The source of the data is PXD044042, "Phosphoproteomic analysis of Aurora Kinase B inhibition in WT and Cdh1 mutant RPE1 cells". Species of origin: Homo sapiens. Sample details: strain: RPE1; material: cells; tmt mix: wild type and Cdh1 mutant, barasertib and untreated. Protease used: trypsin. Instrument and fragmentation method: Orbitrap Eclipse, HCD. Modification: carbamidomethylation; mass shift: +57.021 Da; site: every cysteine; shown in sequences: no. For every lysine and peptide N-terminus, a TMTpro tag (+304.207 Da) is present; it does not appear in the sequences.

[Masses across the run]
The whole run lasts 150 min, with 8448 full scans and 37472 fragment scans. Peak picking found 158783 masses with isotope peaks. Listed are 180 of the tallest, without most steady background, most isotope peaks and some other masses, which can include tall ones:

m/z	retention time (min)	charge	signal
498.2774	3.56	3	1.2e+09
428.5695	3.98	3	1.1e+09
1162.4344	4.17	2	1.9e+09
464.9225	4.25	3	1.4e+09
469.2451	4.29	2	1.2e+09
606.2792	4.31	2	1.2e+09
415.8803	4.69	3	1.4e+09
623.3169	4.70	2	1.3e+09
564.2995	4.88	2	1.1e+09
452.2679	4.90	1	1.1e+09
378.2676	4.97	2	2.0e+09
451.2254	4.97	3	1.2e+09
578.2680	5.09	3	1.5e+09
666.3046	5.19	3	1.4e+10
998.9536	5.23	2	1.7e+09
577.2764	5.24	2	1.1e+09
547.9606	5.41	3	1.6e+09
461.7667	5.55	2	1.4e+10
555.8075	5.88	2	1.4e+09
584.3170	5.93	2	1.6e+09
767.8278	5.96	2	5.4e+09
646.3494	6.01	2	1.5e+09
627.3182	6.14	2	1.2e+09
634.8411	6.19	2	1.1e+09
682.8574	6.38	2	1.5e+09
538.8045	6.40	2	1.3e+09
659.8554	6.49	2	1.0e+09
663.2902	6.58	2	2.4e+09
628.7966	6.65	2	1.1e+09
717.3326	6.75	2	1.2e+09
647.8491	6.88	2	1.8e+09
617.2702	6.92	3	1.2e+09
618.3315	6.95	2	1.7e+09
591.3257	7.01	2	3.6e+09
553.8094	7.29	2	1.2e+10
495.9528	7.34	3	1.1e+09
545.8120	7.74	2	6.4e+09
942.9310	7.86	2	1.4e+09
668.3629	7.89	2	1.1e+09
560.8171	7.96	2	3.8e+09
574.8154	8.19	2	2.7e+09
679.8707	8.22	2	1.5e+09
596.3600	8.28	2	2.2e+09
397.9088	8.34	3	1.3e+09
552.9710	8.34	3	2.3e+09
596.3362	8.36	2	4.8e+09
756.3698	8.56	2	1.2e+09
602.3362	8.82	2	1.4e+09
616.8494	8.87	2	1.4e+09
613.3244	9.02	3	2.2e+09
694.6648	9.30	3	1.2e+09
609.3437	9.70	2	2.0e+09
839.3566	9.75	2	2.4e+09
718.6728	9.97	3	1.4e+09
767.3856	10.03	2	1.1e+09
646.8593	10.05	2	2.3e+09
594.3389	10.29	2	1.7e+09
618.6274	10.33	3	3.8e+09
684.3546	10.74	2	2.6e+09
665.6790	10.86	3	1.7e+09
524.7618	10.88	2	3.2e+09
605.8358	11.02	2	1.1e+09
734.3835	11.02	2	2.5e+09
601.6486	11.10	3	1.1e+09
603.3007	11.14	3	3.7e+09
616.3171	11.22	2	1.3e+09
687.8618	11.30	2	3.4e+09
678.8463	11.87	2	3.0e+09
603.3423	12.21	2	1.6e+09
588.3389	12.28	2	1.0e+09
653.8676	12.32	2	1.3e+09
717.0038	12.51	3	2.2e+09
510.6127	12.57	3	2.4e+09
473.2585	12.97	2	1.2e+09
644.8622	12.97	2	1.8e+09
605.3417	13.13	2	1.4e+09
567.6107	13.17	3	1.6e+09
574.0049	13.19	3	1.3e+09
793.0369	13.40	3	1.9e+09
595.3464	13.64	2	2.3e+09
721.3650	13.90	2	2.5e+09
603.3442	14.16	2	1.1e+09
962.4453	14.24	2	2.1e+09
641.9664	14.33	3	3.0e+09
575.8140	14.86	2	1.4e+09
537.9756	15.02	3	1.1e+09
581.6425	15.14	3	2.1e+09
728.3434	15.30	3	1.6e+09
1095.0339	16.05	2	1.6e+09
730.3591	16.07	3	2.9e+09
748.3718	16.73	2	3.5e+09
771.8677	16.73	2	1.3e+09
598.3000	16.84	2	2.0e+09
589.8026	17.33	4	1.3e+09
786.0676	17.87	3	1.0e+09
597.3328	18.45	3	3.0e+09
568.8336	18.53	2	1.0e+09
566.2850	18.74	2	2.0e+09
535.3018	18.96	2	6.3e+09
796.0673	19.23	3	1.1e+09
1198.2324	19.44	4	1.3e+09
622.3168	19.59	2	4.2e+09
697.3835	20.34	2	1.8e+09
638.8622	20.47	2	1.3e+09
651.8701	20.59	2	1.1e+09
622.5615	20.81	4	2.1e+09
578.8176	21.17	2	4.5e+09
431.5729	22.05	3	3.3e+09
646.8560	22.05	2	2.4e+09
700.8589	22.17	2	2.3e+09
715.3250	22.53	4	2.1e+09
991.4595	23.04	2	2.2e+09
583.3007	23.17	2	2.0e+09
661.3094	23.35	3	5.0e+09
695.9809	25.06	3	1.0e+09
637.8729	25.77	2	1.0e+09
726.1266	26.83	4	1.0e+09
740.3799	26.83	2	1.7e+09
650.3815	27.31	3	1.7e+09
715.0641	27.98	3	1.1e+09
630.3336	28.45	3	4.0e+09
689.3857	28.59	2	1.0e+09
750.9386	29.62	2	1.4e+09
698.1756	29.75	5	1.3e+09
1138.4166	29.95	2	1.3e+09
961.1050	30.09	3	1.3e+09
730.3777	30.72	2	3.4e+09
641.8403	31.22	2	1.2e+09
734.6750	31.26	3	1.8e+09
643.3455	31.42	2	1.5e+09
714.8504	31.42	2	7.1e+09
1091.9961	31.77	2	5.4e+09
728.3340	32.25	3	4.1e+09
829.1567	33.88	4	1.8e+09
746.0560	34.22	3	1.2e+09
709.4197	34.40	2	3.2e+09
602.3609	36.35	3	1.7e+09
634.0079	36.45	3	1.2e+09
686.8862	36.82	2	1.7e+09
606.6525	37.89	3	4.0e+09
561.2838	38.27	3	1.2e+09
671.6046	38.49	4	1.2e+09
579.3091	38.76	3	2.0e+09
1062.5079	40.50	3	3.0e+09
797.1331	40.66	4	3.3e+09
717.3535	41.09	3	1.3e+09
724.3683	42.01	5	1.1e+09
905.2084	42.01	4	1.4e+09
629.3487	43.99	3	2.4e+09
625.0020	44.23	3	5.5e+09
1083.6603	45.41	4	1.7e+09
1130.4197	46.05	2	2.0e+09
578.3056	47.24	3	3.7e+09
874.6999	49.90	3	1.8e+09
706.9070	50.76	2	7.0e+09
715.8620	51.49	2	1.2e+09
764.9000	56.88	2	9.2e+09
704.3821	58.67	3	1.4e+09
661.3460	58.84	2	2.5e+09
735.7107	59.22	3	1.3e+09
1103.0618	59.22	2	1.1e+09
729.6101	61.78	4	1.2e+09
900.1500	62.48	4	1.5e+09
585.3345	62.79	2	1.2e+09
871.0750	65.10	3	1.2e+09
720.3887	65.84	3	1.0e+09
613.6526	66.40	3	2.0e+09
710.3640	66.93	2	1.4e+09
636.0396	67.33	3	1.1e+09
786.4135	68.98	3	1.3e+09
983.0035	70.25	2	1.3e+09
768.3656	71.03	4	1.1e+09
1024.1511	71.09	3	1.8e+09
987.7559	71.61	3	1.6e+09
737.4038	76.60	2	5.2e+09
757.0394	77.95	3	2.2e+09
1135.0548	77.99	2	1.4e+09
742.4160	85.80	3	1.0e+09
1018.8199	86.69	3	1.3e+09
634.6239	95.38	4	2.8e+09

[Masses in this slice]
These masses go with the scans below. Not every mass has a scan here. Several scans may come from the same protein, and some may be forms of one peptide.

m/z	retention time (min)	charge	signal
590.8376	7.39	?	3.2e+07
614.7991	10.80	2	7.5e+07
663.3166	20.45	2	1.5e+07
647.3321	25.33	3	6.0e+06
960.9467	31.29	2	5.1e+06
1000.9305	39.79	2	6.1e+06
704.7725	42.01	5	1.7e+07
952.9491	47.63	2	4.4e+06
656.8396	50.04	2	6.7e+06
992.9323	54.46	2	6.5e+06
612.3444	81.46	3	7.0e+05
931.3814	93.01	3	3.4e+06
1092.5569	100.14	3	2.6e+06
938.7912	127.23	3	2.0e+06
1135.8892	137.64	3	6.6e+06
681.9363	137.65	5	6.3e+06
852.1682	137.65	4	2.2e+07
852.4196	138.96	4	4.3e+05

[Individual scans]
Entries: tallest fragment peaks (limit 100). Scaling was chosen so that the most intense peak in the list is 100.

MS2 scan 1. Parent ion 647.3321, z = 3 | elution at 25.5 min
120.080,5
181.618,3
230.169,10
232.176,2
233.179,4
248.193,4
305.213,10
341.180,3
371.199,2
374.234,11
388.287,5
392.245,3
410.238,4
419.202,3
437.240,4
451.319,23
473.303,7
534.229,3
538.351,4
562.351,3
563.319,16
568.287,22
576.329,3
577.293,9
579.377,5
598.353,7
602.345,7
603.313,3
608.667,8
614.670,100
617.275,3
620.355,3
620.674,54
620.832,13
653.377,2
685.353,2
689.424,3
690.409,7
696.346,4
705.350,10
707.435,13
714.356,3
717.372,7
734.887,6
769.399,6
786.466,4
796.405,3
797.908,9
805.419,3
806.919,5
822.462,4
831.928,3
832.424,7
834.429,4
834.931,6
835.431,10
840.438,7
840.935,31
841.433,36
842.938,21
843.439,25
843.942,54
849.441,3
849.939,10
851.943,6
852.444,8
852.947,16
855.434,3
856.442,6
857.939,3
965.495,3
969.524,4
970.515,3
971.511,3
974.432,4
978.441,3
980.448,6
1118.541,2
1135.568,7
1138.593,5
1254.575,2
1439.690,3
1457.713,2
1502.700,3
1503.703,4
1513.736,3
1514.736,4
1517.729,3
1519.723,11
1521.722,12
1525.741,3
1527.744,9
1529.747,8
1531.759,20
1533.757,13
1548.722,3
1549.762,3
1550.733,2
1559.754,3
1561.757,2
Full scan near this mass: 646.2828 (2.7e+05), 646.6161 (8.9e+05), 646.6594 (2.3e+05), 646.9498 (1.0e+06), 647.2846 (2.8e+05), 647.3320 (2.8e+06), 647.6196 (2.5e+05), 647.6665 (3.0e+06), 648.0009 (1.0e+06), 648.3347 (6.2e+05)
Proposed sequence: S[+79.9663]VEDRFDQQK (very high, 99%)
Protein: Desmoplakin (DSP, P15924)
Peak labels: 120.08 (immonium F); 305.21 (tag ion); 419.20 (int DRF); 437.24 (b5-H3PO4++); 451.32 (y1); 473.30 (b2-H3PO4); 534.23 (int DRFD); 562.35 (y2-NH3); 563.32 (y6++); 568.29 (b7-H3PO4++); 579.38 (y2); 602.35 (b3-H3PO4); 614.67 (precursor-H3PO4+++); 617.28 (b7++); 620.83 (y7++); 685.35 (y8++); 689.42 (y3-H2O); 690.41 (y3-NH3); 696.35 (b9-H3PO4++); 707.44 (y3); 717.37 (b4-H3PO4); 734.89 (y9++); 822.46 (y4); 969.52 (y5); 1135.57 (b7-H3PO4)

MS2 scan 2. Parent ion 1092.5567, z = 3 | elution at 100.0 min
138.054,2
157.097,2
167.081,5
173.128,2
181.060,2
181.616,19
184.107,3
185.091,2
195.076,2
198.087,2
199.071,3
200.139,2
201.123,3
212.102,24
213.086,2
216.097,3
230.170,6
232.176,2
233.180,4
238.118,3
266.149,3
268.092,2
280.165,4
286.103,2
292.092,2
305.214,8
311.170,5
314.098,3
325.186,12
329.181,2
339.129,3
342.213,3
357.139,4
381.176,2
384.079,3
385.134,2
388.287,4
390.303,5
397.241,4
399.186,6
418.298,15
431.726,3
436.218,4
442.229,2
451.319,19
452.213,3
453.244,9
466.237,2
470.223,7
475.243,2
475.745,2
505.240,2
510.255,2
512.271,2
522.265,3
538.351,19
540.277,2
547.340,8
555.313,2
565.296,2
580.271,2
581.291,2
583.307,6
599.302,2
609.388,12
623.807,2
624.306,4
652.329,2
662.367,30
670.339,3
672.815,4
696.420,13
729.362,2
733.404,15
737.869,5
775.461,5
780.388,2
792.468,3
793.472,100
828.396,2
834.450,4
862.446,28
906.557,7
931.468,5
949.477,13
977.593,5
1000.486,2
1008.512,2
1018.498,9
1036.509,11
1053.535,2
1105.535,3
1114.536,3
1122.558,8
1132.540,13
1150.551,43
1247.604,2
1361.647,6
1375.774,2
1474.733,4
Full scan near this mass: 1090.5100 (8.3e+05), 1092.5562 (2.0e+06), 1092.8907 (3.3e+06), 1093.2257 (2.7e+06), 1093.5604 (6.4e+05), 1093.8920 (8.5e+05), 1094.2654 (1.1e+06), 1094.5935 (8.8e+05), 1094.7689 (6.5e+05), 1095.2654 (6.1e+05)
Proposed sequence: LEDAESSNPNLQSLLS[+79.9663]TDALPSASK (low, 60%); LEDAESSNPNLQSLLST[+79.9663]DALPSASK (very low, 30%); LEDAESSNPNLQS[+79.9663]LLSTDALPSASK (very low, 10%)
Too few site-determining ions to place the modification firmly.
Protein: Histone chaperone ASF1A (ASF1A, Q9Y294)
Peak labels for the leading candidate: 157.10 (int PS-CO); 167.08 (int PS-H2O); 173.13 (int SL-CO); 184.11 (int NP-CO); 185.09 (int PS); 198.09 (int QS-H2O); 201.12 (int SL); 212.10 (int NP); 216.10 (int QS); 305.21 (tag ion); 311.17 (int LQS-H2O); 325.19 (int PNL); 329.18 (int LQS); 384.08 (int S[+79.9663]TD); 390.30 (a1); 397.24 (y5++); 418.30 (b1); 451.32 (y1); 453.24 (int PNLQ); 538.35 (y2); 540.28 (int PNLQS); 547.34 (b2); 609.39 (y3); 662.37 (b3); 696.42 (y4); 733.40 (b4); 775.46 (y5-H2O); 793.47 (y5); 834.45 (a5); 862.45 (b5); 906.56 (y6); 931.47 (b6-H2O); 949.48 (b6); 977.59 (y7); 1008.51 (a7); 1018.50 (b7-H2O); 1036.51 (b7); 1122.56 (a8); 1132.54 (b8-H2O); 1150.55 (b8); 1247.60 (b9); 1361.65 (b10); 1375.77 (y11-H3PO4); 1474.73 (b11)

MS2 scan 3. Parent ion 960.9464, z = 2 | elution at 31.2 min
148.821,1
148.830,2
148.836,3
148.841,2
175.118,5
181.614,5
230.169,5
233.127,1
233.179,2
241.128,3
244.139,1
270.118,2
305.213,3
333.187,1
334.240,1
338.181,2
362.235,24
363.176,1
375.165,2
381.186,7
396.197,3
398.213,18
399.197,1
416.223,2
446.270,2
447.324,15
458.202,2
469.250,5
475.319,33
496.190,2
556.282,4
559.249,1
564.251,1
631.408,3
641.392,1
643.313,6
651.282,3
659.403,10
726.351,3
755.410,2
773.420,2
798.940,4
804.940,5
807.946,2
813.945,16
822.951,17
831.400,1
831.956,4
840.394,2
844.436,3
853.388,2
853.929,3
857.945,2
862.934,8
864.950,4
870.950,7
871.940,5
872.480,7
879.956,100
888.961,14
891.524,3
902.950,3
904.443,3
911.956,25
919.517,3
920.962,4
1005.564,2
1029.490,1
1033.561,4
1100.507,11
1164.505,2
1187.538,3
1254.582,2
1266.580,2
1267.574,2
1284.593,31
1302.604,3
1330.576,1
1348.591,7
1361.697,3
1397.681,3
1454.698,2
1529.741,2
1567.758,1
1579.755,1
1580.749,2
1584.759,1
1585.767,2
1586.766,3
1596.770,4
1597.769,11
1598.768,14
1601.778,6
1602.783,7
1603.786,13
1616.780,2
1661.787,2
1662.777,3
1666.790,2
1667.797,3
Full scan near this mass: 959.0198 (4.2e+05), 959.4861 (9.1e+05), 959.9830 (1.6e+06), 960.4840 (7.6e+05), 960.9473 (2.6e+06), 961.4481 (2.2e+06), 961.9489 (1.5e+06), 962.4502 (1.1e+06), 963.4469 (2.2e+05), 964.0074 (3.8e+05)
Proposed sequence: GLPSPYNM[+15.9949]SSAPGS[+79.9663]R (very high, 98%)
Protein: Desmoplakin (DSP, P15924)
Peak labels: 175.12 (y1); 244.14 (y2-H3PO4); 305.21 (tag ion); 334.24 (a1); 362.24 (b1); 375.17 (int PYN); 398.21 (y4-H3PO4); 447.32 (a2); 469.25 (y5-H3PO4); 475.32 (b2); 496.19 (y4); 556.28 (y6-H3PO4); 559.25 (int PSPYN); 631.41 (a4); 641.39 (b4-H2O); 643.31 (y7-H3PO4); 659.40 (b4); 891.52 (a6); 911.96 (precursor-H3PO4++); 919.52 (b6); 1005.56 (a7); 1033.56 (b7); 1164.51 (y11-H3PO4); 1348.59 (y13-H3PO4); 1361.70 (b11-CH4SO)

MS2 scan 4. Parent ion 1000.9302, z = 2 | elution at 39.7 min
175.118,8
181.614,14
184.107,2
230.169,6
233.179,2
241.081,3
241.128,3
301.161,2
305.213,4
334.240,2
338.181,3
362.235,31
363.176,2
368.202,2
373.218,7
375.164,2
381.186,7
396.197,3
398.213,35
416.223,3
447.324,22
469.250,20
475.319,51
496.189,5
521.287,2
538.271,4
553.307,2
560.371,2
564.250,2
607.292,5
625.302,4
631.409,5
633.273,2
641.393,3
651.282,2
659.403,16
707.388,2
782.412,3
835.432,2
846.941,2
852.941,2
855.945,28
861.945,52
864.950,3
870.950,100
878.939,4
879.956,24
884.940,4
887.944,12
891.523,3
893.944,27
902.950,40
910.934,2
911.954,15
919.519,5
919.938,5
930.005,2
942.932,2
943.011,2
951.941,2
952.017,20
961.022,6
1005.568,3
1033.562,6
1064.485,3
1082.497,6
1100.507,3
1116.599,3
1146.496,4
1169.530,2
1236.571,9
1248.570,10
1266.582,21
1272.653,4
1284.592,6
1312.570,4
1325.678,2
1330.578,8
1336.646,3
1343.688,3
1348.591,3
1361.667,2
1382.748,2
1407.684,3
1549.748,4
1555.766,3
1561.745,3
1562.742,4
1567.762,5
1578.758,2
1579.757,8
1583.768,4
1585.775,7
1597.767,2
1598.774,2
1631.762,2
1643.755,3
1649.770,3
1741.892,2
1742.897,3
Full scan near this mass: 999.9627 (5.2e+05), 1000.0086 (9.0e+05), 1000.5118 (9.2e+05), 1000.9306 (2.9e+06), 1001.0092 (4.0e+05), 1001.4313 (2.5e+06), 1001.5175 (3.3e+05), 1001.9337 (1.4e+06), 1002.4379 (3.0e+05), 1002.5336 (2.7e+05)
Compared with scan 3, the neutral mass is about 79.97 Da heavier. Shared peaks include that scan's b1, b2, b4, b6, b7, y1 and y4.
Proposed sequence: GLPSPYNM[+15.9949]SS[+79.9663]APGS[+79.9663]R (low, 55%); GLPSPYNM[+15.9949]S[+79.9663]SAPGS[+79.9663]R (low, 45%)
Too few site-determining ions to place the modification firmly.
Protein: Desmoplakin (DSP, P15924)
Peak labels for the leading candidate: 175.12 (y1); 301.16 (y3-H3PO4); 305.21 (tag ion); 334.24 (a1); 362.24 (b1); 375.16 (int PYN); 398.21 (y4-H3PO4); 447.32 (a2); 469.25 (y5-H3PO4); 475.32 (b2); 496.19 (y4); 631.41 (a4); 641.39 (b4-H2O); 659.40 (b4); 891.52 (a6); 919.52 (b6); 951.94 (precursor-H3PO4++); 1005.57 (a7); 1033.56 (b7); 1116.60 (b8-CH4SO); 1336.65 (b10-H3PO4); 1407.68 (b11-H3PO4)

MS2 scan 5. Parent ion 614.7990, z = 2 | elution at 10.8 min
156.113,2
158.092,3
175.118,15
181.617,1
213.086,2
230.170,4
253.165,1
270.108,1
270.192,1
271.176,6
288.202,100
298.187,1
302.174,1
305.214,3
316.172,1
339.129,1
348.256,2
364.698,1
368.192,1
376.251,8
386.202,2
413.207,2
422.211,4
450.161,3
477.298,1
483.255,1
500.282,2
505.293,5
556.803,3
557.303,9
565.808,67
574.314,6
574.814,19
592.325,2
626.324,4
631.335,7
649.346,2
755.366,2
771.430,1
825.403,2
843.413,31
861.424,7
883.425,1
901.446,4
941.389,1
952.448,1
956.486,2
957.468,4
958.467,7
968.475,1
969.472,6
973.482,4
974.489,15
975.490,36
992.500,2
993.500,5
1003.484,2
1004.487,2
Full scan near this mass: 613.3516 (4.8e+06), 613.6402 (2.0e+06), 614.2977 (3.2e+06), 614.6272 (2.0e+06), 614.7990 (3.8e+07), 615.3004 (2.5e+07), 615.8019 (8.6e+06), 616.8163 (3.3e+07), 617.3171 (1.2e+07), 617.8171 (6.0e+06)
Proposed sequence: AES[+79.9663]GPDLR (very high, 99%)
Protein: Desmoplakin (DSP, P15924)
Peak labels: 158.09 (y1-NH3); 175.12 (y1); 213.09 (int PD); 270.11 (int GPD); 270.19 (y2-H2O); 271.18 (y2-NH3); 288.20 (y2); 305.21 (tag ion); 348.26 (a1); 376.25 (b1); 386.20 (y3-NH3); 477.30 (a2); 483.26 (y4-NH3); 500.28 (y4); 505.29 (b2); 557.30 (y5); 565.81 (precursor-H3PO4++); 574.31 (b3-H3PO4); 626.32 (y6-H3PO4); 631.34 (b4-H3PO4); 755.37 (y7-H3PO4); 843.41 (b6-H3PO4); 941.39 (b6)

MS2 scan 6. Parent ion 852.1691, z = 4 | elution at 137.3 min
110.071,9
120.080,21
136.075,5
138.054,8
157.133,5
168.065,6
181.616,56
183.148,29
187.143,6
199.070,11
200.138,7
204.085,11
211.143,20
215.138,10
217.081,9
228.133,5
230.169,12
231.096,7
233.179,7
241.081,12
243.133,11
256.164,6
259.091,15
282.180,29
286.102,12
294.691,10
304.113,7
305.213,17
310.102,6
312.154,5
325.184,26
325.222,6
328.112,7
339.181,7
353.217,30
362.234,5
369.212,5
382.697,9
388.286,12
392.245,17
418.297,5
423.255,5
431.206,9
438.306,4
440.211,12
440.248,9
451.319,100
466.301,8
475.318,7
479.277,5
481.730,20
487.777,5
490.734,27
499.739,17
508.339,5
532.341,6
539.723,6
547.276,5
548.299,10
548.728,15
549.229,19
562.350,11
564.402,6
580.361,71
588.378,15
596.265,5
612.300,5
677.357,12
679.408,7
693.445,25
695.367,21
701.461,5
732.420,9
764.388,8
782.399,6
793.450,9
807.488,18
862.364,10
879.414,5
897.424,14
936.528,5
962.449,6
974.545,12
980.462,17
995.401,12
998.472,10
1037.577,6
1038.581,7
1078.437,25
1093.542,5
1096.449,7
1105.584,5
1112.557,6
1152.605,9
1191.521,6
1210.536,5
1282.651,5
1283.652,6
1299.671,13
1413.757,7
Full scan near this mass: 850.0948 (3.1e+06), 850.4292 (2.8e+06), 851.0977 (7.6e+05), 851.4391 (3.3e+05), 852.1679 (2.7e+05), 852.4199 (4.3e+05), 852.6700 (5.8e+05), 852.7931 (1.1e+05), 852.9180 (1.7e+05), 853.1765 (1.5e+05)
Proposed sequence: SSS[+79.9663]FSDTLEESSPIAAIFDTENLEK (high, 90%); SS[+79.9663]SFSDTLEESSPIAAIFDTENLEK (very low, 5%)
Too few site-determining ions to place the modification firmly.
Protein: Desmoplakin (DSP, P15924)
Peak labels for the leading candidate: 120.08 (immonium F); 256.16 (int IAA); 282.18 (int PIA); 286.10 (int SDT-H2O); 304.11 (int SDT); 305.21 (tag ion); 353.22 (int PIAA); 369.21 (int SPIA); 392.25 (b1); 451.32 (y1); 466.30 (int PIAAI); 479.28 (b2); 548.30 (b3-H3PO4); 562.35 (y2-H2O); 580.36 (y2); 693.45 (y3); 695.37 (b4-H3PO4); 782.40 (b5-H3PO4); 807.49 (y4); 862.36 (b5-H2O); 897.42 (b6-H3PO4); 936.53 (y5); 995.40 (b6); 998.47 (b7-H3PO4); 1037.58 (y6); 1038.58 (y6 isotope); 1078.44 (b7-H2O); 1096.45 (b7); 1152.61 (y7); 1191.52 (b8-H2O); 1282.65 (y8-NH3); 1283.65 (y8-NH3 isotope); 1299.67 (y8)

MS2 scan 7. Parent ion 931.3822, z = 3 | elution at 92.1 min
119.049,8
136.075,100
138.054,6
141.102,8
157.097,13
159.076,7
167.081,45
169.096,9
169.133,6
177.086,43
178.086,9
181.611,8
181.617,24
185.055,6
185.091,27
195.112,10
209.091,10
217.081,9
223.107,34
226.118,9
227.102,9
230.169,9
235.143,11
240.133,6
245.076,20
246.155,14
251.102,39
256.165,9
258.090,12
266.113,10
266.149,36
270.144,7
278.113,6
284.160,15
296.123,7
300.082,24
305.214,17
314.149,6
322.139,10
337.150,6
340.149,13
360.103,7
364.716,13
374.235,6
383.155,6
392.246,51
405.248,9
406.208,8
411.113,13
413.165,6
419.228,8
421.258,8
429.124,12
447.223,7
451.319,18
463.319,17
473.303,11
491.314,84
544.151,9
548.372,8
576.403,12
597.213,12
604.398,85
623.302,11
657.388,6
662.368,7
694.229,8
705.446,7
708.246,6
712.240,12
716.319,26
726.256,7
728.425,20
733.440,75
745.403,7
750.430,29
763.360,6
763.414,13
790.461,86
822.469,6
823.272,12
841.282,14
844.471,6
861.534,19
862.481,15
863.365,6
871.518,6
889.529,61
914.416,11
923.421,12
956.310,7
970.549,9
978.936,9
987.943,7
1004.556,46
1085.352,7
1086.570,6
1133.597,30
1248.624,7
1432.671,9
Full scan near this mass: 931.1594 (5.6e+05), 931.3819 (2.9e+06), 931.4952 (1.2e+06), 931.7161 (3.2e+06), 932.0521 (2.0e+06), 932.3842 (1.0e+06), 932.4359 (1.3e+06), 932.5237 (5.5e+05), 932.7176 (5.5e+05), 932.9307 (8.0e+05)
Proposed sequence: SVIEGVDEDS[+79.9663]DIS[+79.9663]DDEPSVYSA (moderate, 75%); SVIEGVDEDS[+79.9663]DISDDEPS[+79.9663]VYSA (very low, 10%); SVIEGVDEDSDIS[+79.9663]DDEPS[+79.9663]VYSA (very low, 10%)
Too few site-determining ions to place the modification firmly.
Protein: Lysosomal cobalamin transport escort protein LMBD1 (LMBRD1, Q9NUN5)
Peak labels for the leading candidate: 136.08 (immonium Y); 157.10 (int GV); 159.08 (y2-H2O); 167.08 (int PS-H2O); 177.09 (y2); 185.09 (int PS); 209.09 (int EP-H2O); 217.08 (int DE-CO); 223.11 (int YS-CO); 227.10 (int EP); 245.08 (int DE); 251.10 (int YS); 266.15 (int PSV-H2O); 284.16 (int PSV); 305.21 (tag ion); 322.14 (y3-H2O); 340.15 (y3); 360.10 (int DED); 392.25 (b1); 447.22 (int PSVY); 463.32 (a2); 473.30 (b2-H2O); 491.31 (b2); 576.40 (a3); 604.40 (b3); 623.30 (y6); 705.45 (a4); 733.44 (b4); 790.46 (b5); 861.53 (a6); 871.52 (b6-H2O); 889.53 (b6); 1004.56 (b7); 1133.60 (b8); 1248.62 (b9); 1432.67 (b11-H3PO4)

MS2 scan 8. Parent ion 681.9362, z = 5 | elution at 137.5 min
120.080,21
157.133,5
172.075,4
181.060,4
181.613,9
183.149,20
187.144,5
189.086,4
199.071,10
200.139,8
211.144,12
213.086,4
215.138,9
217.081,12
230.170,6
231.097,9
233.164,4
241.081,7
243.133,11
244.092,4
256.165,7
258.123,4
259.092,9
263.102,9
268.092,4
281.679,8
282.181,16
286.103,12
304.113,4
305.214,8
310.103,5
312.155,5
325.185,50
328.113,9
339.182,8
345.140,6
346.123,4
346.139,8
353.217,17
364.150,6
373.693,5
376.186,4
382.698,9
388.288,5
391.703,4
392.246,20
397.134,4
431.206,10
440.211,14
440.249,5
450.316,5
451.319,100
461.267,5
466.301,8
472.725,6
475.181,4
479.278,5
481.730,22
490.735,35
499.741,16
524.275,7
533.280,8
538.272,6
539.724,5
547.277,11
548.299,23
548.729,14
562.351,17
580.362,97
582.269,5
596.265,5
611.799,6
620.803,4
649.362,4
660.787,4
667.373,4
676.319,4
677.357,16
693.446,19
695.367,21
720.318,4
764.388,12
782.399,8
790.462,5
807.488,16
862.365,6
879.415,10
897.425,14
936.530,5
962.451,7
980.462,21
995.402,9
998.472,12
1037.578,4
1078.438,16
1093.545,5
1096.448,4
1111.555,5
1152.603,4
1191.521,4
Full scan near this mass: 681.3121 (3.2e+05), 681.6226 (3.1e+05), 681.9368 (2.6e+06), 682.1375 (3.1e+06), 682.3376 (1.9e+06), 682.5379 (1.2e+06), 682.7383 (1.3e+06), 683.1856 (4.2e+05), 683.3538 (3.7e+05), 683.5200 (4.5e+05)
The same neutral mass as scan 6, in a different charge state and at about the same time. Shared peaks include that scan's b7, y1, y2, y3, y4, y5, y6 and y7.
Proposed sequence: SSS[+79.9663]FSDTLEESSPIAAIFDTENLEK (high, 90%); SS[+79.9663]SFSDTLEESSPIAAIFDTENLEK (very low, 5%)
Too few site-determining ions to place the modification firmly.
Protein: Desmoplakin (DSP, P15924)
Peak labels for the leading candidate: 120.08 (immonium F); 183.15 (int PI-CO); 187.14 (int TL-CO); 189.09 (int DT-CO); 199.07 (int DT-H2O); 211.14 (int PI); 213.09 (int TE-H2O); 215.14 (int TL); 217.08 (int DT); 231.10 (int TE); 241.08 (int EE-H2O); 243.13 (int LE); 244.09 (int EN); 256.17 (int IAA); 259.09 (int EE); 263.10 (int FD); 281.68 (y2-H2O++); 282.18 (int PIA); 286.10 (int SDT-H2O); 304.11 (int SDT); 305.21 (tag ion); 328.11 (int EES-H2O); 345.14 (int TEN); 346.12 (int EES); 346.14 (int FDT-H2O); 353.22 (int PIAA); 364.15 (int FDT); 376.19 (int IFD); 392.25 (b1); 451.32 (y1); 461.27 (b2-H2O); 466.30 (int PIAAI); 479.28 (b2); 548.30 (b3-H3PO4); 562.35 (y2-H2O); 580.36 (y2); 693.45 (y3); 695.37 (b4-H3PO4); 782.40 (b5-H3PO4); 790.46 (y4-NH3); 807.49 (y4); 862.37 (b5-H2O); 897.43 (b6-H3PO4); 936.53 (y5); 995.40 (b6); 998.47 (b7-H3PO4); 1037.58 (y6); 1078.44 (b7-H2O); 1096.45 (b7); 1111.56 (b8-H3PO4); 1152.60 (y7); 1191.52 (b8-H2O)

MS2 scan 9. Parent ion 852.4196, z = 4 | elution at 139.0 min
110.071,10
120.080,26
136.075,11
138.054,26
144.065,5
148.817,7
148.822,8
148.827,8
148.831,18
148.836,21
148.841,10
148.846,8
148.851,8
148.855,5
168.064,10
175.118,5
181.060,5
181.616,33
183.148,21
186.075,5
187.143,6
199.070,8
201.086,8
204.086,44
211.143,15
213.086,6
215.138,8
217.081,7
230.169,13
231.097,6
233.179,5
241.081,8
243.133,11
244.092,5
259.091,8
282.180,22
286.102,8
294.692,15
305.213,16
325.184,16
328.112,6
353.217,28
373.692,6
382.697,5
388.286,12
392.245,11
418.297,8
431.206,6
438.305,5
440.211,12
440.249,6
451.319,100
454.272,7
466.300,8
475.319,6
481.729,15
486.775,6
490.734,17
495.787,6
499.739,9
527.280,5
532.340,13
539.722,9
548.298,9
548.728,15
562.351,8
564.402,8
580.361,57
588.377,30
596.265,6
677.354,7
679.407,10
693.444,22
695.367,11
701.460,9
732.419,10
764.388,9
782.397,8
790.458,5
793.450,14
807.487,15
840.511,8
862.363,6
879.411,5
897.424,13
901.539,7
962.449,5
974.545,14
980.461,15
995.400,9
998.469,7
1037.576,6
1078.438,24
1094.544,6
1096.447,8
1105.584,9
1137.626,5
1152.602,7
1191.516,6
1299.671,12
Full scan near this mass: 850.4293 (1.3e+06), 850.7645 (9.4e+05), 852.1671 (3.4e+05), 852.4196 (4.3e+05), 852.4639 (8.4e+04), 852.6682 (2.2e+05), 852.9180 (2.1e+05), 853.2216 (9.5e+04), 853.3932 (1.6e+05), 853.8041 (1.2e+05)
Proposed sequence: SSS[+79.9663]FSDTLEESSPIAAIFDTENLEK with an M+1 precursor (low, 50%); SS[+79.9663]SFSDTLEESSPIAAIFDTENLEK with an M+1 precursor (low, 45%)
Too few site-determining ions to place the modification firmly.
Protein: Desmoplakin (DSP, P15924)
Peak labels for the leading candidate: 120.08 (immonium F); 282.18 (int PIA); 305.21 (tag ion); 353.22 (int PIAA); 392.25 (b1); 451.32 (y1); 466.30 (int PIAAI); 548.30 (b3-H3PO4); 562.35 (y2-H2O); 580.36 (y2); 693.44 (y3); 695.37 (b4-H3PO4); 782.40 (b5-H3PO4); 790.46 (y4-NH3); 807.49 (y4); 862.36 (b5-H2O); 897.42 (b6-H3PO4); 995.40 (b6); 998.47 (b7-H3PO4); 1037.58 (y6); 1078.44 (b7-H2O); 1096.45 (b7); 1152.60 (y7); 1191.52 (b8-H2O); 1299.67 (y8)

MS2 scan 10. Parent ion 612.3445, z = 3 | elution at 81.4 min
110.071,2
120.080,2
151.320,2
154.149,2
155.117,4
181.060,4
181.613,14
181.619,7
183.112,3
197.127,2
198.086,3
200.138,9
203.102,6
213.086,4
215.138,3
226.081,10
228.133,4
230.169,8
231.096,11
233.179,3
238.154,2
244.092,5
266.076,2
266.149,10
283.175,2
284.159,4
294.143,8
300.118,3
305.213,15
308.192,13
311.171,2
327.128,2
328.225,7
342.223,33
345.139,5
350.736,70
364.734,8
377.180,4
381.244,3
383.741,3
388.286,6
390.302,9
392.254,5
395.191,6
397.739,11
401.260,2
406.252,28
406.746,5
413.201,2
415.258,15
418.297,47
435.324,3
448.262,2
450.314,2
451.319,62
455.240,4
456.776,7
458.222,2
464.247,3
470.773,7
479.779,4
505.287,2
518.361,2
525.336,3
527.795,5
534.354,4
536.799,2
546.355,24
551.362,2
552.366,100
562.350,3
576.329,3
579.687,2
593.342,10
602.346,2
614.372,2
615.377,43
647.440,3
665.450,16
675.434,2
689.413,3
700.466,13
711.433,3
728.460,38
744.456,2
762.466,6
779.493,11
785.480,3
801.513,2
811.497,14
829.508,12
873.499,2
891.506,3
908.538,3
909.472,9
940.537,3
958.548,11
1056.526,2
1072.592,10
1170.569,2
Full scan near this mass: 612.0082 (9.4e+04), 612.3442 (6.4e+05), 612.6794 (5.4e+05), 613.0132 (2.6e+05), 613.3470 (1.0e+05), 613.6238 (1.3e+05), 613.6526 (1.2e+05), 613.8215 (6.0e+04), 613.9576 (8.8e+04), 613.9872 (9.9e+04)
Proposed sequence: LQS[+79.9663]LTENLTK (very high, 99%)
Protein: Desmoplakin (DSP, P15924)
Peak labels: 197.13 (int LT-H2O); 200.14 (int NL-CO); 203.10 (int TE-CO); 213.09 (int TE-H2O); 215.14 (int LT); 226.08 (int EN-H2O); 228.13 (int NL); 231.10 (int TE); 244.09 (int EN); 305.21 (tag ion); 327.13 (int TEN-H2O); 345.14 (int TEN); 381.24 (y4-H2O++); 390.30 (a1); 418.30 (b1); 451.32 (y1); 458.22 (int LTEN); 518.36 (a2); 534.35 (y2-H2O); 546.36 (b2); 552.37 (y2); 579.69 (precursor-H3PO4+++); 615.38 (b3-H3PO4); 647.44 (y3-H2O); 665.45 (y3); 728.46 (b4-H3PO4); 762.47 (y4-NH3); 779.49 (y4); 829.51 (b5-H3PO4); 891.51 (y5-NH3); 908.54 (y5); 909.47 (b5-H2O); 958.55 (b6-H3PO4); 1056.53 (b6); 1072.59 (b7-H3PO4); 1170.57 (b7)

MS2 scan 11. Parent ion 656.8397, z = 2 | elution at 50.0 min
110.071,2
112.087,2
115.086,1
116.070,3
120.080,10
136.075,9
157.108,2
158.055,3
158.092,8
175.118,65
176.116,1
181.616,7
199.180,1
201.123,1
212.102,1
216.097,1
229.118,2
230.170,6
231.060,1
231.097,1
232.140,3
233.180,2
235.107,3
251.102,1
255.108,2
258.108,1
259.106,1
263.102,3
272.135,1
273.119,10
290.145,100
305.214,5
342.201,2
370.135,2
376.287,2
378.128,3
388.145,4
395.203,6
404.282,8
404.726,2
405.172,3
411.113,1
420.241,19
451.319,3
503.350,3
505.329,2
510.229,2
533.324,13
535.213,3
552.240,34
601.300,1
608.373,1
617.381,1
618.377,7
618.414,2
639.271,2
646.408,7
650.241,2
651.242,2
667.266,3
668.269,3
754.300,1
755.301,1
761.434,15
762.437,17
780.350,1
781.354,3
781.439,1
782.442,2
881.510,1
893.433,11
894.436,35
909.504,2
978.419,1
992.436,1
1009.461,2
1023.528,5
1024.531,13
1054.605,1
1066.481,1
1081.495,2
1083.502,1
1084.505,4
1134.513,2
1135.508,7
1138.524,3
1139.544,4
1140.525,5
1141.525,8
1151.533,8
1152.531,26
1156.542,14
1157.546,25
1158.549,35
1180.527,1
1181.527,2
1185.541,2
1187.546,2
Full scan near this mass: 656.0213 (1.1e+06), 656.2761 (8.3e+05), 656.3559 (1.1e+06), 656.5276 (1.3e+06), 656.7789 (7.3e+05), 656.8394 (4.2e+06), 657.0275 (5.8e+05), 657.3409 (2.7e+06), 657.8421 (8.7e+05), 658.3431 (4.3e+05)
Proposed sequence: DLIDFDDR (very high, 99%)
Protein: Desmoplakin (DSP, P15924)
Peak labels: 112.09 (immonium R-NH3); 120.08 (immonium F); 157.11 (y1-H2O); 158.09 (y1-NH3); 175.12 (y1); 201.12 (int ID-CO); 229.12 (int ID); 231.06 (int DD); 235.11 (int DF-CO); 263.10 (int DF); 272.14 (y2-H2O); 273.12 (y2-NH3); 290.15 (y2); 305.21 (tag ion); 342.20 (int LID); 378.13 (int DFD); 388.15 (y3-NH3); 405.17 (y3); 420.24 (b1); 505.33 (a2); 533.32 (b2); 535.21 (y4-NH3); 552.24 (y4); 618.41 (a3); 646.41 (b3); 650.24 (y5-NH3); 667.27 (y5); 761.43 (b4); 780.35 (y6); 893.43 (y7); 1023.53 (b6)

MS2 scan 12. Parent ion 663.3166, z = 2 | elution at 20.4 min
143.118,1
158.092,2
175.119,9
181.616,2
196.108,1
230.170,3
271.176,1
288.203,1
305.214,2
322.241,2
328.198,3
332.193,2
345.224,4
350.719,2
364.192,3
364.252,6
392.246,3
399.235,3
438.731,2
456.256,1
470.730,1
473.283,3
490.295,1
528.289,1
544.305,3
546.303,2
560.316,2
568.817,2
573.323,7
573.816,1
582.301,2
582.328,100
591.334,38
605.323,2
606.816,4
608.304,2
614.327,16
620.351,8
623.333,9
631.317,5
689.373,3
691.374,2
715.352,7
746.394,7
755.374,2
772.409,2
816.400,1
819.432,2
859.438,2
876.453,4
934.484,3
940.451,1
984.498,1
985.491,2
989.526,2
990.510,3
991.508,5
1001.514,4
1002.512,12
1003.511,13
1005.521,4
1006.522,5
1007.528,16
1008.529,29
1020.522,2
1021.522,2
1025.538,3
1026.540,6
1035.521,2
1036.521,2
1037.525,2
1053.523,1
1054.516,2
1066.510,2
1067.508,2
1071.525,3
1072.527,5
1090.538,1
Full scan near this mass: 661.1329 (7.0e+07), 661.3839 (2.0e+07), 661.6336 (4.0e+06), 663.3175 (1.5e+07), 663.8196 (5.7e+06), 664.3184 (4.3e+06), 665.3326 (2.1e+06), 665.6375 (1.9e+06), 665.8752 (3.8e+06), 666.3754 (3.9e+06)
Proposed sequence: SM[+15.9949]S[+79.9663]FQGIR (high, 95%)
Protein: Desmoplakin (DSP, P15924)
Peak labels: 158.09 (y1-NH3); 175.12 (y1); 271.18 (y2-NH3); 288.20 (y2); 305.21 (tag ion); 328.20 (y3-NH3); 345.22 (y3); 364.25 (a1); 392.25 (b1); 456.26 (y4-NH3); 473.28 (y4); 608.30 (b3-H3PO4); 614.33 (precursor-H3PO4++); 620.35 (y5); 631.32 (precursor-CH4SO++); 689.37 (y6-H3PO4); 755.37 (b4-H3PO4); 940.45 (b6-H3PO4)

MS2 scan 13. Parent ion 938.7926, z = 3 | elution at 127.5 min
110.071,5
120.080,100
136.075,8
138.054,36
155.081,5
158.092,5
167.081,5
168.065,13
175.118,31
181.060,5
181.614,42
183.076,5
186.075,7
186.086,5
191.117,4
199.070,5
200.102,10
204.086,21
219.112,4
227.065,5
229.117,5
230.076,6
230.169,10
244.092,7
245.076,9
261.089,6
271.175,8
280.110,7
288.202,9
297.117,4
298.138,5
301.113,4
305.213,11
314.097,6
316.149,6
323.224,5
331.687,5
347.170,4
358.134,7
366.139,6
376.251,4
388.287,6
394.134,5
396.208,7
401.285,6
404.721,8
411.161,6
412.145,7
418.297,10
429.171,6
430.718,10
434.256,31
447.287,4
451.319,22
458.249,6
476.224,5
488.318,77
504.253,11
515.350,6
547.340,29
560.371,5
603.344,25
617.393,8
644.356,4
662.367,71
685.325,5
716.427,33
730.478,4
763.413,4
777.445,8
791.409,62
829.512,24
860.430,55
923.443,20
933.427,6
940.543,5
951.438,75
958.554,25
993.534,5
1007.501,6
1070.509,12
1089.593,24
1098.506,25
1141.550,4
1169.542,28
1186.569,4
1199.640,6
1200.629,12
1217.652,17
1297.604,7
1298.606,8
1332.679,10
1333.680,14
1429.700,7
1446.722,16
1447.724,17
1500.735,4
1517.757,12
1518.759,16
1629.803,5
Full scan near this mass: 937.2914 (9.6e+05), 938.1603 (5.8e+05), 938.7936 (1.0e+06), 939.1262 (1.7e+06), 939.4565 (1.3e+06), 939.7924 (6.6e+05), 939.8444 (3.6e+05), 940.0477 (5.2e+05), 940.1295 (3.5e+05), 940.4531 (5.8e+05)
Proposed sequence: ELDECFAQANDQMEILDSLIR (very high, 99%)
Protein: Desmoplakin (DSP, P15924)
Peak labels: 120.08 (immonium F); 158.09 (y1-NH3); 175.12 (y1); 186.09 (int AN); 191.12 (int FA-CO); 200.10 (int AQ); 219.11 (int FA); 227.07 (int DE-H2O); 229.12 (int LD); 230.08 (int ND); 244.09 (int DQ); 245.08 (int DE); 261.09 (int ME); 271.18 (y2-NH3); 288.20 (y2); 298.14 (int LDS-H2O); 301.11 (int AND); 305.21 (tag ion); 316.15 (int LDS); 347.17 (int FAQ); 358.13 (int NDQ); 401.29 (y3); 429.17 (int QAND); 434.26 (b1); 488.32 (y4); 547.34 (b2); 603.34 (y5); 644.36 (b3-H2O); 662.37 (b3); 716.43 (y6); 763.41 (a4); 791.41 (b4); 829.51 (y7); 923.44 (a5); 933.43 (b5-H2O); 940.54 (y8-H2O); 951.44 (b5); 958.55 (y8); 1070.51 (a6); 1089.59 (y9); 1098.51 (b6); 1141.55 (a7); 1169.54 (b7); 1199.64 (y10-H2O); 1200.63 (y10-NH3); 1217.65 (y10); 1297.60 (b8); 1298.61 (b8 isotope); 1332.68 (y11); 1333.68 (y11 isotope); 1429.70 (y12-NH3); 1446.72 (y12); 1447.72 (y12 isotope); 1500.74 (y13-NH3); 1517.76 (y13); 1518.76 (y13 isotope)

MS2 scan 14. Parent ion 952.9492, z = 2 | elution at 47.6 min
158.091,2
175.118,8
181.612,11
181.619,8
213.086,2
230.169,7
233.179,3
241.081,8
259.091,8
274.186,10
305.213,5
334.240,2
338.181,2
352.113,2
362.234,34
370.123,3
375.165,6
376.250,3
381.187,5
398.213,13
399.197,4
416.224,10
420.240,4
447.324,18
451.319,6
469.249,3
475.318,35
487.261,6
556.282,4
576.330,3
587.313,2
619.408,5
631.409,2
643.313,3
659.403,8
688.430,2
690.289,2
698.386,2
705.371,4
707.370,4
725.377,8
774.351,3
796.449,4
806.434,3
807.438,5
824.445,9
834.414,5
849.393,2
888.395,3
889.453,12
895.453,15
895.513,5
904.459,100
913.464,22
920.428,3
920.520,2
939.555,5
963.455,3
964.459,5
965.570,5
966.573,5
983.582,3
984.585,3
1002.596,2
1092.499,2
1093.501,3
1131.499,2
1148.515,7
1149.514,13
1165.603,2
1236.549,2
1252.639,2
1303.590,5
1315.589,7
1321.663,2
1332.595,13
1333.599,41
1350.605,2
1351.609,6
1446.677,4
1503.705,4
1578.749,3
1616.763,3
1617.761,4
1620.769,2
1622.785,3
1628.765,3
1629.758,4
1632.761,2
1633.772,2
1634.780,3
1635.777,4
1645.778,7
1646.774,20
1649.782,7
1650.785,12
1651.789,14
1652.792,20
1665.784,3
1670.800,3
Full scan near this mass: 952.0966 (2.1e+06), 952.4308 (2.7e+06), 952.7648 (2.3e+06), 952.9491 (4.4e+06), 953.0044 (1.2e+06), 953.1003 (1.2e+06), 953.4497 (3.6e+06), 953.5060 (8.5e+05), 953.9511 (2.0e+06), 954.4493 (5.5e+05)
Compared with scan 3, the neutral mass is about 15.99 Da lighter. The peaks in common include scan 3's b1, b2, b4 and y1.
Proposed sequence: GLPSPYNMSS[+79.9663]APGSR (high, 90%); GLPSPYNMS[+79.9663]SAPGSR (very low, 5%)
Too few site-determining ions to place the modification firmly.
Protein: Desmoplakin (DSP, P15924)
Peak labels for the leading candidate: 158.09 (y1-NH3); 175.12 (y1); 305.21 (tag ion); 334.24 (a1); 362.23 (b1); 375.17 (int PYN); 398.21 (y4-H2O); 399.20 (y4-NH3); 416.22 (y4); 447.32 (a2); 469.25 (y5-H2O); 475.32 (b2); 487.26 (y5); 556.28 (y6-H3PO4); 631.41 (a4); 643.31 (y7-H3PO4); 659.40 (b4); 690.29 (int PSPYNM); 774.35 (y8-H3PO4); 888.40 (y9-H3PO4); 1148.52 (y11-H3PO4); 1332.60 (y13-H3PO4)

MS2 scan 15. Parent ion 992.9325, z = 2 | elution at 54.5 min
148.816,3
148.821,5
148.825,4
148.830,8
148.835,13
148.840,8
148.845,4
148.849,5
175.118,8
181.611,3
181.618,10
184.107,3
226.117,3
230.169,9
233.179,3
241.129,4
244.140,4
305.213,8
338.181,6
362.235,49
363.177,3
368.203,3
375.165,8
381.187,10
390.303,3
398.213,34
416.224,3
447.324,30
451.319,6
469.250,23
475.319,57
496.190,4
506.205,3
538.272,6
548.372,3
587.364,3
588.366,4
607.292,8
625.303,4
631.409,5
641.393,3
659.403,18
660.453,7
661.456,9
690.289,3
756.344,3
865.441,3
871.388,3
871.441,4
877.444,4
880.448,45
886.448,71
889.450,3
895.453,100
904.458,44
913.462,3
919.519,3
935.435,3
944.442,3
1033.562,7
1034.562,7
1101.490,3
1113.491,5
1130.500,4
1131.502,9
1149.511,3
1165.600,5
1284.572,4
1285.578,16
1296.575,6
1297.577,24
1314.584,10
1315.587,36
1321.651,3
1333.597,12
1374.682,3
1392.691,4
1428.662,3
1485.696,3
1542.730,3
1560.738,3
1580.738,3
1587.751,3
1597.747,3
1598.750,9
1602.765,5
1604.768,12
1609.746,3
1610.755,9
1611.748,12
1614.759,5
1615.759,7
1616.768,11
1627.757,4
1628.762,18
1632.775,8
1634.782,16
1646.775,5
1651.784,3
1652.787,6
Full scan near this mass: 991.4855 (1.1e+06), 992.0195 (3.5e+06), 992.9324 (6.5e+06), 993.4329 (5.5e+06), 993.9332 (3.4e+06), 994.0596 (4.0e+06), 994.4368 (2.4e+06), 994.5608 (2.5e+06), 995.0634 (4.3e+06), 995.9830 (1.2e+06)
Against scan 14, the neutral mass is about 79.97 Da heavier. The peaks in common include scan 14's b1, b2, b4 and y1. Moved by the same mass: scan 14's y4 to 496.19.
Proposed sequence: GLPSPYNMS[+79.9663]SAPGS[+79.9663]R (low, 50%); GLPSPYNMSS[+79.9663]APGS[+79.9663]R (low, 45%)
Too few site-determining ions to place the modification firmly.
Protein: Desmoplakin (DSP, P15924)
Peak labels for the leading candidate: 175.12 (y1); 226.12 (int APG); 244.14 (y2-H3PO4); 305.21 (tag ion); 362.24 (b1); 375.17 (int PYN); 398.21 (y4-H3PO4); 447.32 (a2); 469.25 (y5-H3PO4); 475.32 (b2); 496.19 (y4); 506.21 (int PYNM); 631.41 (a4); 641.39 (b4-H2O); 659.40 (b4); 690.29 (int PSPYNM); 919.52 (b6); 1033.56 (b7); 1034.56 (b7 isotope); 1314.58 (b9-NH3)

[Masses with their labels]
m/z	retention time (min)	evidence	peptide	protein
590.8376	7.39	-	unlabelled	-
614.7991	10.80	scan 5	AES[+79.9663]GPDLR	DSP
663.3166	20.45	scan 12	SM[+15.9949]S[+79.9663]FQGIR	DSP
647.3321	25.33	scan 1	S[+79.9663]VEDRFDQQK	DSP
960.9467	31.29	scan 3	GLPSPYNM[+15.9949]SSAPGS[+79.9663]R	DSP
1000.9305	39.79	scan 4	GLPSPYNM[+15.9949]SS[+79.9663]APGS[+79.9663]R (site uncertain)	DSP
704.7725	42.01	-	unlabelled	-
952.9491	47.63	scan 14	GLPSPYNMSS[+79.9663]APGSR (site uncertain)	DSP
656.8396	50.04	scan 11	DLIDFDDR	DSP
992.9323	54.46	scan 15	GLPSPYNMS[+79.9663]SAPGS[+79.9663]R (site uncertain)	DSP
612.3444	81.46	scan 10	LQS[+79.9663]LTENLTK	DSP
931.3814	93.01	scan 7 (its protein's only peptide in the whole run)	SVIEGVDEDS[+79.9663]DIS[+79.9663]DDEPSVYSA (site uncertain)	LMBRD1 (rests on one peptide)
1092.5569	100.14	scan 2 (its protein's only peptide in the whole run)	LEDAESSNPNLQSLLS[+79.9663]TDALPSASK (site uncertain)	ASF1A (rests on one peptide)
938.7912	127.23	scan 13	ELDECFAQANDQMEILDSLIR	DSP
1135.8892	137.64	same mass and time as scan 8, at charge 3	SSS[+79.9663]FSDTLEESSPIAAIFDTENLEK (site uncertain)	DSP
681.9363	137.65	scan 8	SSS[+79.9663]FSDTLEESSPIAAIFDTENLEK (site uncertain)	DSP
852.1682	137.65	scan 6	SSS[+79.9663]FSDTLEESSPIAAIFDTENLEK (site uncertain)	DSP
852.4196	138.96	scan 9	SSS[+79.9663]FSDTLEESSPIAAIFDTENLEK with an M+1 precursor (site uncertain)	DSP

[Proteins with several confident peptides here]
- Scans 1, 3, 4, 5, 6, 8, 9, 10, 11, 12, 13, 14 and 15: 8 peptides of Desmoplakin (DSP, P15924). These scans cover residues 20-27, 106-126, 1127-1136, 1706-1715, 2076-2083, 2207-2214, 2606-2630 and 2812-2826 of its 2871 residues.